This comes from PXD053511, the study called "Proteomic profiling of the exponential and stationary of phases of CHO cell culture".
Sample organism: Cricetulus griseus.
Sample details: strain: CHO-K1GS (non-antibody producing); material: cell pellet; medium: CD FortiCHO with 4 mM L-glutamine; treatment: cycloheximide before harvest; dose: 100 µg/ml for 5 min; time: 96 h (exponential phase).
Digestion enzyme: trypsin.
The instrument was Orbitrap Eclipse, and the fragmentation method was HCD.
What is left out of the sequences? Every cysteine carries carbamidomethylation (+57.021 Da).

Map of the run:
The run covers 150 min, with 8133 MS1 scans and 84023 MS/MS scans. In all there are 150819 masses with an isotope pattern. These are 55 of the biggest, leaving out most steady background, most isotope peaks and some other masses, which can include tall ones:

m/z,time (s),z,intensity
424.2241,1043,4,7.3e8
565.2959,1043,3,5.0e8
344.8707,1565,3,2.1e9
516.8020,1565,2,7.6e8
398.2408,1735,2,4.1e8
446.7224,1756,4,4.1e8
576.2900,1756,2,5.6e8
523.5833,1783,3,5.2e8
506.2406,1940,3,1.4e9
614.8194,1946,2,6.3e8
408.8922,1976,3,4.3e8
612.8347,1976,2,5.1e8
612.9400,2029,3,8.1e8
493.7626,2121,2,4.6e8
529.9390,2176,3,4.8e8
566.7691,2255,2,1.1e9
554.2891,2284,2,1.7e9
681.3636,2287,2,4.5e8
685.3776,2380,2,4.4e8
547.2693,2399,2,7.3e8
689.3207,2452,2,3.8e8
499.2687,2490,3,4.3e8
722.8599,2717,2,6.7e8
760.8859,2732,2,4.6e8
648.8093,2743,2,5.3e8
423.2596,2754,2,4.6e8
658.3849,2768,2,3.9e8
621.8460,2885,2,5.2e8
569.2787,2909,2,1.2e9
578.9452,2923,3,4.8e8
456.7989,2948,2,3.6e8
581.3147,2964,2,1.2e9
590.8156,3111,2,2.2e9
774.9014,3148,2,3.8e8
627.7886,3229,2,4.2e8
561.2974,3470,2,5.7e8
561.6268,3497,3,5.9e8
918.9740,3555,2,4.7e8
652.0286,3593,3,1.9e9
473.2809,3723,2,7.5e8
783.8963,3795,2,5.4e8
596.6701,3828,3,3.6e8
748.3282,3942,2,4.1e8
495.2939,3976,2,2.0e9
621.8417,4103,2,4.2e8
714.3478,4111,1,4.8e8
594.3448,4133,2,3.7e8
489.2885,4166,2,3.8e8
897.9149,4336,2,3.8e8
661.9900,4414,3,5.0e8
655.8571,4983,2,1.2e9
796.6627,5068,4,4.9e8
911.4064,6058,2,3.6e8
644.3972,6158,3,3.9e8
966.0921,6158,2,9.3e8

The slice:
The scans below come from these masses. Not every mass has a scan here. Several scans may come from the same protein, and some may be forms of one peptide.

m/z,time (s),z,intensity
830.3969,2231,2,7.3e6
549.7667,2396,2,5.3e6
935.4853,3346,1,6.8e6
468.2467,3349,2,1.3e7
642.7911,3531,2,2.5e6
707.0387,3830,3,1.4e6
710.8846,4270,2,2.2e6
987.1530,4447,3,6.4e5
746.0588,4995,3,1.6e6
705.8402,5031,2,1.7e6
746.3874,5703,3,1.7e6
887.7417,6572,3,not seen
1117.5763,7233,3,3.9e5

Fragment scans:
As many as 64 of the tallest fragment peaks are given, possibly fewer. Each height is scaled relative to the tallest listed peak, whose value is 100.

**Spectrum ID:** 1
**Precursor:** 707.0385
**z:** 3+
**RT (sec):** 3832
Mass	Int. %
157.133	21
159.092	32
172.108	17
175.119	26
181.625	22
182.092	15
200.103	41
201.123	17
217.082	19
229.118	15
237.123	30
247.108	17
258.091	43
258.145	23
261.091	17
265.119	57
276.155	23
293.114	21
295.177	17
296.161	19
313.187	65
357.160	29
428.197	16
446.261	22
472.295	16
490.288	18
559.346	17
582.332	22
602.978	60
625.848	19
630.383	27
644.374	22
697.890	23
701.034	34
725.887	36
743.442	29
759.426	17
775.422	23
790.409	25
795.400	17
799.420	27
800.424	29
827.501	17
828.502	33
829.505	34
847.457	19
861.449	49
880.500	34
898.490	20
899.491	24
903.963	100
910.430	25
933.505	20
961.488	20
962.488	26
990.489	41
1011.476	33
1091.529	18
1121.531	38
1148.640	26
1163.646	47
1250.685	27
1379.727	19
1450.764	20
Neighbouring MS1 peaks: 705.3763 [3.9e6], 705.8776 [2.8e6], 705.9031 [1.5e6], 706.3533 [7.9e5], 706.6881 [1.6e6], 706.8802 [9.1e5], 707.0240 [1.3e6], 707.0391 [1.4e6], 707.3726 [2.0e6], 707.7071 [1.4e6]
What it could be:
- QALPCVAESPSVHVEVLQR | 99%
Assignments: 172.108 = a2, 175.119 = y1, 182.092 = b2-H2O, 200.103 = b2, 295.177 = b3-H2O, 296.161 = b3-NH3, 313.187 = b3, 357.160 = int. PCV, 428.197 = int. PCVA, 490.288 = y8^2, 582.332 = y10^2, 602.978 = y16^3, 625.848 = y11^2, 644.374 = y5, 701.034 = parent-H2O^3, 725.887 = y13^2, 743.442 = y6, 775.422 = y14^2, 880.500 = y7, 903.963 = y16^2, 1163.646 = y10, 1250.685 = y11, 1379.727 = y12, 1450.764 = y13
Further peaks fit a co-eluting peptide: ALEKVEEVEEDSEALAVEK (3+, m/z 706.36): 276.155 = y2, 446.261 = y4, 559.346 = y5, 630.383 = y6, 759.426 = y7, 799.420 = b7, 898.490 = b8, 961.488 = y9

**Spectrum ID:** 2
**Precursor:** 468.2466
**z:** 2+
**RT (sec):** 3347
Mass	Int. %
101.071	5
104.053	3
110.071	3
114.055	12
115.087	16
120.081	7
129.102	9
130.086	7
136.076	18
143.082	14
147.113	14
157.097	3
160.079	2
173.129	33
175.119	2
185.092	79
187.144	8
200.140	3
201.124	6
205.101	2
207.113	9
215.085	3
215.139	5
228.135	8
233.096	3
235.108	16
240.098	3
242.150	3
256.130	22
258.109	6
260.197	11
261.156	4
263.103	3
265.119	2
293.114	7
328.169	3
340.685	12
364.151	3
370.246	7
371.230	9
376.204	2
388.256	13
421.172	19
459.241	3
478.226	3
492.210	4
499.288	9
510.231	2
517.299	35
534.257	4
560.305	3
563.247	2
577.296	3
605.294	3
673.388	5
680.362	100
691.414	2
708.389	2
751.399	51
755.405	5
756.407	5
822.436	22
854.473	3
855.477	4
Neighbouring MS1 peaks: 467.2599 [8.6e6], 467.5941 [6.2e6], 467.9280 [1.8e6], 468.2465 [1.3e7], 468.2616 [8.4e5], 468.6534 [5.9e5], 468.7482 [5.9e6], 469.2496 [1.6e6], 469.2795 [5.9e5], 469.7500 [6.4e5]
What it could be:
- [+42.0106]-AAAYEQLK | 99%
Assignments: 101.071 = imm Q, 114.055 = b1, 115.087 = int. AA-CO, 129.102 = y1-H2O, 130.086 = y1-NH3, 136.076 = imm Y, 143.082 = int. AA, 147.113 = y1, 157.097 = a2, 185.092 = b2, 207.113 = int. AY-CO, 228.135 = a3, 235.108 = int. AY, 240.098 = int. EQ-H2O, 242.150 = int. QL, 256.130 = b3, 258.109 = int. EQ, 260.197 = y2, 265.119 = int. YE-CO, 293.114 = int. YE, 340.685 = y5^2, 364.151 = int. AYE, 370.246 = y3-H2O, 371.230 = y3-NH3, 376.204 = y6^2, 388.256 = y3, 421.172 = int. YEQ, 459.241 = parent-H2O^2, 492.210 = int. AYEQ, 499.288 = y4-H2O, 517.299 = y4, 534.257 = int. YEQL, 680.362 = y5, 751.399 = y6, 822.436 = y7

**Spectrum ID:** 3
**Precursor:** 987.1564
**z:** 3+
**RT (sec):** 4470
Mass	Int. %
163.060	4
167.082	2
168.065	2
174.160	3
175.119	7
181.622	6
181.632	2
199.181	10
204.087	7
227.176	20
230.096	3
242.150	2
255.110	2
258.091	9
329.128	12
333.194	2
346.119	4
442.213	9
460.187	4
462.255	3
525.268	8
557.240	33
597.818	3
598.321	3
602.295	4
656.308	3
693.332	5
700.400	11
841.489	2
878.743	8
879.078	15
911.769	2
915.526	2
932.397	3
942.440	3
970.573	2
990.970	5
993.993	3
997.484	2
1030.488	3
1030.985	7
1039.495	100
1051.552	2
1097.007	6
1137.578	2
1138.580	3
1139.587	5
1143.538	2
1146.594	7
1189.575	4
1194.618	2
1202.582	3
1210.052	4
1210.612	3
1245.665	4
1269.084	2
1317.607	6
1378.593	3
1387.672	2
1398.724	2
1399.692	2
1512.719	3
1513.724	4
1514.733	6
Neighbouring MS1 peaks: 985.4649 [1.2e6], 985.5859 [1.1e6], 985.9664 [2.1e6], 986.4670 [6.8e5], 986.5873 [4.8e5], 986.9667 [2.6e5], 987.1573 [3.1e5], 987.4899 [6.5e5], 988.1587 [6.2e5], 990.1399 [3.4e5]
What it could be:
- LLVPCALDPPNSNCYVCASKPEVTVR | 90%
Assignments: 175.119 = y1, 199.181 = a2, 227.176 = b2, 230.096 = int. PC-CO, 258.091 = int. PC, 329.128 = int. PCA, 442.213 = int. PCAL, 460.187 = int. CALD, 557.240 = int. PCALD, 700.400 = y6, 878.743 = y23^3, 879.078 = y23^3 iso1, 911.769 = y24^3, 915.526 = y8, 942.440 = y16^2, 990.970 = y17^2, 1030.488 = y18-H2O^2, 1030.985 = y18-NH3^2, 1039.495 = y18^2, 1097.007 = y19^2, 1146.594 = y10, 1245.665 = y11, 1269.084 = y22^2, 1317.607 = y23^2

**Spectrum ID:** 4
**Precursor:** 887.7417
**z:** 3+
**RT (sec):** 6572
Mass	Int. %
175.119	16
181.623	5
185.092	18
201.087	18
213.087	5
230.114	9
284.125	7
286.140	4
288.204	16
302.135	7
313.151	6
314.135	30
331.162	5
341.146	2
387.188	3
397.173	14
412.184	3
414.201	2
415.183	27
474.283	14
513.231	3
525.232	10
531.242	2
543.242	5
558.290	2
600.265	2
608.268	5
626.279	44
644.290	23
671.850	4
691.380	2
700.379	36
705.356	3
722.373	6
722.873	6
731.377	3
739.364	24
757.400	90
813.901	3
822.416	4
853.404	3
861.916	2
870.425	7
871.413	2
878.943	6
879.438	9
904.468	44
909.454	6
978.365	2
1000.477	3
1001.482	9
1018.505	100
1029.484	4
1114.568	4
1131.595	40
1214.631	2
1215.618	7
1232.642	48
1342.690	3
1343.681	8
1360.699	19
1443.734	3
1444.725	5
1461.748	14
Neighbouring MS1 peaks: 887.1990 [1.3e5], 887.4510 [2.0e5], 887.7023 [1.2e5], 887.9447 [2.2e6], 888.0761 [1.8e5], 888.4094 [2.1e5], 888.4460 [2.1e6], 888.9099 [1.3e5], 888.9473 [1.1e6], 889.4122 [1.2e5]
What it could be:
- AVDMTCNGEPSLYNSLSMAMQTLK | 60%
Assignments: 286.140 = b3, 691.380 = y6, 822.416 = y7, 909.454 = y8, 978.365 = b9

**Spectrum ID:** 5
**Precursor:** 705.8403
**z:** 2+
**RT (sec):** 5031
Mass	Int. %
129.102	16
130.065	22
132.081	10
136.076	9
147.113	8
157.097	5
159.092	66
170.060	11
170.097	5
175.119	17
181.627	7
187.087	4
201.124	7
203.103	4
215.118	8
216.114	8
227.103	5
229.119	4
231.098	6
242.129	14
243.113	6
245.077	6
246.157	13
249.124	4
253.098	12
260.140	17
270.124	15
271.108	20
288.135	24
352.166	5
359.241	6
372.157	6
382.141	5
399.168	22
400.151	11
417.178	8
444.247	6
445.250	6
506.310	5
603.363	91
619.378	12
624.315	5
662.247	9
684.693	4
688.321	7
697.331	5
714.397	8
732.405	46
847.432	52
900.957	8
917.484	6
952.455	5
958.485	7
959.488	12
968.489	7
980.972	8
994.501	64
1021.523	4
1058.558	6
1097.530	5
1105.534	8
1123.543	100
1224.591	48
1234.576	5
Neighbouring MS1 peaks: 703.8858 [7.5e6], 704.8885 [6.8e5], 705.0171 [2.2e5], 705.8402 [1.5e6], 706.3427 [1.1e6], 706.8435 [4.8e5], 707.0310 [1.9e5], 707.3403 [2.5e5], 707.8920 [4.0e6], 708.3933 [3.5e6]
What it could be:
- WTEFDEPFLAR | 99%
Assignments: 159.092 = imm W, 175.119 = y1, 203.103 = int. TE-CO, 227.103 = int. EP, 231.098 = int. TE, 245.077 = int. DE, 246.157 = y2, 260.140 = a2, 270.124 = b2-H2O, 288.135 = b2, 359.241 = y3, 399.168 = b3-H2O, 417.178 = b3, 506.310 = y4, 603.363 = y5, 697.331 = parent-NH3^2, 714.397 = y6-H2O, 732.405 = y6, 847.432 = y7, 994.501 = y8, 1105.534 = y9-H2O, 1123.543 = y9, 1224.591 = y10

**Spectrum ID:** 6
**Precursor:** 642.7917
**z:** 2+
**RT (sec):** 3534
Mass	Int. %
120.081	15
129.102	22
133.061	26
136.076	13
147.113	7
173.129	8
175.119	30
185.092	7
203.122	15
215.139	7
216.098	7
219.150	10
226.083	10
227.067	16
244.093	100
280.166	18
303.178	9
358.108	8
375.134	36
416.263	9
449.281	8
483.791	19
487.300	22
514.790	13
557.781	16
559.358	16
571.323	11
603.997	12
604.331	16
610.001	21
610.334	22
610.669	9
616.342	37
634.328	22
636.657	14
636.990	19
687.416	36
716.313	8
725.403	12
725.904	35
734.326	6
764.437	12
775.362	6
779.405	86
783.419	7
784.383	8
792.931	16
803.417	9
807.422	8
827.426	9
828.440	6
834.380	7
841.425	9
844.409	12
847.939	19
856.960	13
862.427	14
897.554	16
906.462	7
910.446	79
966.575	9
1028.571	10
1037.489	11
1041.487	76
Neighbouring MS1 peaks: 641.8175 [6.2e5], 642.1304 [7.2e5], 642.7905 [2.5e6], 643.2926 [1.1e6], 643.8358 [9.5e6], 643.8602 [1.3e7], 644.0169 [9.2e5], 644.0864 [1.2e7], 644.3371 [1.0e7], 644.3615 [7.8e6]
What it could be:
- DQMMYEALQR | 99%
Assignments: 136.076 = imm Y, 175.119 = y1, 216.098 = a2, 226.083 = b2-H2O, 227.067 = b2-NH3, 244.093 = b2, 303.178 = y2, 358.108 = b3-NH3, 375.134 = b3, 416.263 = y3, 487.300 = y4, 616.342 = y5, 779.405 = y6, 910.446 = y7, 1041.487 = y8

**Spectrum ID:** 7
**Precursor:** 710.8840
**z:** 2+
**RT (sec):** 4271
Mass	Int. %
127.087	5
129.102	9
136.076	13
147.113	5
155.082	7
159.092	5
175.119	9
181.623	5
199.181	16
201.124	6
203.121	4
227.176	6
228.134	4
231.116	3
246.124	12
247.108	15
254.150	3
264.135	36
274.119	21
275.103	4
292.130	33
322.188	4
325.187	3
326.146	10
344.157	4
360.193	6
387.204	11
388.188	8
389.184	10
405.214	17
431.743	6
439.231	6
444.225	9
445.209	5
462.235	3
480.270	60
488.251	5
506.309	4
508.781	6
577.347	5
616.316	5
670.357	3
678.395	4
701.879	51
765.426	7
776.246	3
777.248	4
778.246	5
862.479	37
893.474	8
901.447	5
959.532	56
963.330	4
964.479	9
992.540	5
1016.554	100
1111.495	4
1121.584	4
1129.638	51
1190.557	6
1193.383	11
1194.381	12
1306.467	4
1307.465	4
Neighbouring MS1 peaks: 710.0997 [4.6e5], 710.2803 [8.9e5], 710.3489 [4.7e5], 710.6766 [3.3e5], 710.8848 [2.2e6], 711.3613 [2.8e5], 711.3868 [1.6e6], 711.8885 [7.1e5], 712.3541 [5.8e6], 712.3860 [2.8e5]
What it could be:
- QYIGPPSTAAIFR | 99%
Assignments: 127.087 = int. GP-CO, 136.076 = imm Y, 155.082 = int. GP, 175.119 = y1, 264.135 = a2, 274.119 = b2-H2O, 275.103 = b2-NH3, 292.130 = b2, 322.188 = y2, 387.204 = b3-H2O, 388.188 = b3-NH3, 405.214 = b3, 431.743 = y8^2, 444.225 = b4-H2O, 445.209 = b4-NH3, 462.235 = b4, 480.270 = y9^2, 506.309 = y4, 508.781 = y10^2, 577.347 = y5, 678.395 = y6, 701.879 = parent-H2O^2, 765.426 = y7, 862.479 = y8, 959.532 = y9, 1016.554 = y10, 1129.638 = y11

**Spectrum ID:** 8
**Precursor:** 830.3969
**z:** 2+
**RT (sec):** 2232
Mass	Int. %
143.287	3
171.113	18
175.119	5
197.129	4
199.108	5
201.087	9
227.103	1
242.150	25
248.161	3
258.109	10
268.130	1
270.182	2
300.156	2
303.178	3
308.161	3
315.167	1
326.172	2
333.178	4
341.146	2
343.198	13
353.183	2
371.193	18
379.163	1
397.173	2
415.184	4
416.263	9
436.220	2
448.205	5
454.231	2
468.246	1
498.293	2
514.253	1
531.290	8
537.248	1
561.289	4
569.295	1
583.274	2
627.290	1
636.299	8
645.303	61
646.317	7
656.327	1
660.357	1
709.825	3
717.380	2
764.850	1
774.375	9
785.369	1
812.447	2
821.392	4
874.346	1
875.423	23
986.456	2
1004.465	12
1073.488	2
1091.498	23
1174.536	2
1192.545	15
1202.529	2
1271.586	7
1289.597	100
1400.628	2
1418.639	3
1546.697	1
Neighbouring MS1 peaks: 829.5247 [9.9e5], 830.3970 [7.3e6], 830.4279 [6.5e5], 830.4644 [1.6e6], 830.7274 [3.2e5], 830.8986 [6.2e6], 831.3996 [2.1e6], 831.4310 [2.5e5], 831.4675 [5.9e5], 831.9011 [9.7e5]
What it could be:
- LGAEPTSETQDDLQR | 99%
Assignments: 171.113 = b2, 175.119 = y1, 199.108 = int. PT, 201.087 = int. AE, 227.103 = int. EP, 242.150 = b3, 258.109 = int. GAE, 303.178 = y2, 343.198 = a4, 353.183 = b4-H2O, 371.193 = b4, 415.184 = int. EPTS, 416.263 = y3, 468.246 = b5, 531.290 = y4, 537.248 = y9-H2O^2, 569.295 = b6, 636.299 = y11-H2O^2, 645.303 = y11^2, 646.317 = y5, 656.327 = b7, 709.825 = y12^2, 764.850 = y14-H2O^2, 774.375 = y6, 785.369 = b8, 821.392 = parent-H2O^2, 875.423 = y7, 986.456 = y8-H2O, 1004.465 = y8, 1073.488 = y9-H2O, 1091.498 = y9, 1174.536 = y10-H2O, 1192.545 = y10, 1271.586 = y11-H2O, 1289.597 = y11, 1400.628 = y12-H2O, 1418.639 = y12, 1546.697 = y14

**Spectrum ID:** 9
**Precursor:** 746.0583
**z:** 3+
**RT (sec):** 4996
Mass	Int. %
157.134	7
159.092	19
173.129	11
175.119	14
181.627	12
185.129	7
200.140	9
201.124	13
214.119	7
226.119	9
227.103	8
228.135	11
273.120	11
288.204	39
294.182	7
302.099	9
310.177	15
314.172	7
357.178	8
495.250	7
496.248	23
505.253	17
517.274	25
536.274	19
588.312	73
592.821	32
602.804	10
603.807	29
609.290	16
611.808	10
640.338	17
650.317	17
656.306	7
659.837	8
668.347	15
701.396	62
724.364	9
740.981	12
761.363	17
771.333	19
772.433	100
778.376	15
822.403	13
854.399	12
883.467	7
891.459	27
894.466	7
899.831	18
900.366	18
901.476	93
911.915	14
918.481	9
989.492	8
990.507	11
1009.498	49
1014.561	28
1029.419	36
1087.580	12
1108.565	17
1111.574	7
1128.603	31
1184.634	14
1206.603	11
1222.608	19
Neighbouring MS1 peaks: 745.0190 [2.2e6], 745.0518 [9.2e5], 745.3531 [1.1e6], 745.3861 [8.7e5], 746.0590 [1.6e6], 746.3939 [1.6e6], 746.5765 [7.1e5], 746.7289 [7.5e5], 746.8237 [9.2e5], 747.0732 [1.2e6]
What it could be:
- NGTKPPLGEDVNLEAIANDLR | 99%
Assignments: 157.134 = int. AI-CO, 175.119 = y1, 185.129 = int. AI, 200.140 = int. NL-CO, 214.119 = int. VN, 228.135 = int. NL, 273.120 = b3, 288.204 = y2, 302.099 = int. GED, 314.172 = int. LEA, 357.178 = int. NLE, 496.248 = b10-H2O^2, 505.253 = b10^2, 517.274 = y4, 588.312 = y5, 602.804 = b12-H2O^2, 609.290 = int. PPLGED, 611.808 = b12^2, 659.837 = b13-NH3^2, 668.347 = b13^2, 701.396 = y6, 724.364 = b14-NH3^2, 772.433 = y7, 883.467 = y8-H2O, 894.466 = b9, 901.476 = y8, 918.481 = y17^2, 1009.498 = b10, 1014.561 = y9, 1108.565 = b11, 1111.574 = y10-NH3, 1128.603 = y10, 1222.608 = b12

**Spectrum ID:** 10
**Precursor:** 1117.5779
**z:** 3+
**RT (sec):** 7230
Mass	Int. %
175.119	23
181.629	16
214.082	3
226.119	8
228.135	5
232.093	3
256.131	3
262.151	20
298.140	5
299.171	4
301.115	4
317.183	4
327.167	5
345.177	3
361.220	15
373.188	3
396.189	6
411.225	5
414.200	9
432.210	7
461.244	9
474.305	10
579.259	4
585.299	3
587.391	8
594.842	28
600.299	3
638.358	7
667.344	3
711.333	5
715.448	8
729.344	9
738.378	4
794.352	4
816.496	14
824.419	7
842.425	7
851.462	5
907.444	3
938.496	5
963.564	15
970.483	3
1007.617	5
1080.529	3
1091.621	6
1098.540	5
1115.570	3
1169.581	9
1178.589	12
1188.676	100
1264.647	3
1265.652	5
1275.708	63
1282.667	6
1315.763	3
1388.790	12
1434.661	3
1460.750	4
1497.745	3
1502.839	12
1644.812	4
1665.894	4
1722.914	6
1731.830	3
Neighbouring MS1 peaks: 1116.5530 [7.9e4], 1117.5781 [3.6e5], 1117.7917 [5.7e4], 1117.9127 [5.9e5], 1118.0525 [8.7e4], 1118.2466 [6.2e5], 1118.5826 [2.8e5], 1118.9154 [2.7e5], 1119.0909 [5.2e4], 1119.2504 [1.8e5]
What it could be:
- SGSISPAELQQALSQMGYNLSPQFTQLLVSR | 99%
Assignments: 175.119 = y1, 214.082 = b3-H2O, 226.119 = int. PQ, 228.135 = int. NL, 232.093 = b3, 256.131 = int. SPA, 262.151 = y2, 298.140 = int. PAE, 317.183 = a4, 327.167 = b4-H2O, 345.177 = b4, 361.220 = y3, 373.188 = int. PQF, 411.225 = int. PAEL, 414.200 = b5-H2O, 432.210 = b5, 474.305 = y4, 587.391 = y5, 594.842 = y10^2, 600.299 = b7, 638.358 = y11^2, 667.344 = int. PAELQQ, 711.333 = b8-H2O, 715.448 = y6, 729.344 = b8, 816.496 = y7, 824.419 = b9-H2O, 842.425 = b9, 963.564 = y8, 970.483 = b10, 1080.529 = b11-H2O, 1091.621 = y9, 1098.540 = b11, 1169.581 = b12, 1188.676 = y10, 1264.647 = b13-H2O, 1275.708 = y11, 1282.667 = b13, 1388.790 = y12, 1497.745 = b15, 1502.839 = y13, 1665.894 = y14, 1722.914 = y15

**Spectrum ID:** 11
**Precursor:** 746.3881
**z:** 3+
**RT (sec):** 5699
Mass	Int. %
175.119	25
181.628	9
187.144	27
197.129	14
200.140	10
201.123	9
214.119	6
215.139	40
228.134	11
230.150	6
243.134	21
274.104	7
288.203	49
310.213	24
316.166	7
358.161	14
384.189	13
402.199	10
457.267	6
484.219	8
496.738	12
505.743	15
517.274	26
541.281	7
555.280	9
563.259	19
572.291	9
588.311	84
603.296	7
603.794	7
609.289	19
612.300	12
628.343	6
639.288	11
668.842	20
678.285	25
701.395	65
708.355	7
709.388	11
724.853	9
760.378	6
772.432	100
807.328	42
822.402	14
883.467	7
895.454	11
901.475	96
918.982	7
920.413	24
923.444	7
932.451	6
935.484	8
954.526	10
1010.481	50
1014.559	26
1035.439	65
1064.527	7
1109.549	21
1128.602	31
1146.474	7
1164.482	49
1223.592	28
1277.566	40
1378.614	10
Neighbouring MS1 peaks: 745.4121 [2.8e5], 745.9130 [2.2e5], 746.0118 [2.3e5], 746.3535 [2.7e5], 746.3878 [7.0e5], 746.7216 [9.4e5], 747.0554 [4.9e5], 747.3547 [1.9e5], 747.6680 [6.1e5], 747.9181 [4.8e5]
Relative to scan 9, the neutral mass is about 0.99 Da heavier. Recurring here: that scan's y2, y4, y5, y6, y7, y8, y9 and y10. Moved by the same mass, divided by the ion's charge: scan 9's b3 to 274.104, b9 to 895.454, b10 to 1010.481, b10^2 to 505.743, b11 to 1109.549.
What it could be:
- N[+0.9840]GTKPPLGEDVNLEAIANDLR | 98%
Assignments: 175.119 = y1, 200.140 = int. NL-CO, 214.119 = int. VN, 215.139 = int. LE-CO, 228.134 = int. NL, 230.150 = int. TK, 243.134 = int. LE, 274.104 = b3, 288.203 = y2, 384.189 = b4-H2O, 402.199 = b4, 496.738 = b10-H2O^2, 505.743 = b10^2, 517.274 = y4, 555.280 = b11^2, 588.311 = y5, 603.296 = b12-H2O^2, 603.794 = b12-H2O^2 iso1, 609.289 = int. PPLGED, 612.300 = b12^2, 668.842 = b13^2, 701.395 = y6, 709.388 = b7, 724.853 = b14-NH3^2, 772.432 = y7, 883.467 = y8-H2O, 895.454 = b9, 901.475 = y8, 1010.481 = b10, 1014.559 = y9, 1109.549 = b11, 1128.602 = y10, 1223.592 = b12

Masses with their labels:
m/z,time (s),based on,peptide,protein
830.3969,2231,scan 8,LGAEPTSETQDDLQR,Nvl
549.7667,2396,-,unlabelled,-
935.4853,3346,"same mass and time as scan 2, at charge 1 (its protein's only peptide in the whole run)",[+42.0106]-AAAYEQLK,Sacm1l (rests on one peptide)
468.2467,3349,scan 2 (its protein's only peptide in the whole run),[+42.0106]-AAAYEQLK,Sacm1l (rests on one peptide)
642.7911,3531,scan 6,DQMMYEALQR,Nvl
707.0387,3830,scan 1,QALPCVAESPSVHVEVLQR,Trip13
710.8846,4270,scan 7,QYIGPPSTAAIFR,Trip13
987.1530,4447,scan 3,LLVPCALDPPNSNCYVCASKPEVTVR,Uba2
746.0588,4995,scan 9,NGTKPPLGEDVNLEAIANDLR,Nvl
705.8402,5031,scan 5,WTEFDEPFLAR,Trip13
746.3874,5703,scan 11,N[+0.9840]GTKPPLGEDVNLEAIANDLR,Nvl
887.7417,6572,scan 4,AVDMTCNGEPSLYNSLSMAMQTLK (uncertain),"General transcription factor IIH subunit (A0A9J7FDE5), if the peptide is right"
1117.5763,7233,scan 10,SGSISPAELQQALSQMGYNLSPQFTQLLVSR,Pef1

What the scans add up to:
- Scans 1, 5 and 7: 3 peptides of Pachytene checkpoint protein 2 homolog (Trip13, A0A8C2LH85). These scans cover residues 10-28, 58-68 and 317-329 of its 432 residues.
- Scans 6, 8, 9 and 11: 3 peptides of Nuclear valosin-containing protein-like (Nvl, A0A8C2LNT3). These scans cover residues 514-528, 762-782 and 841-850 of its 854 residues.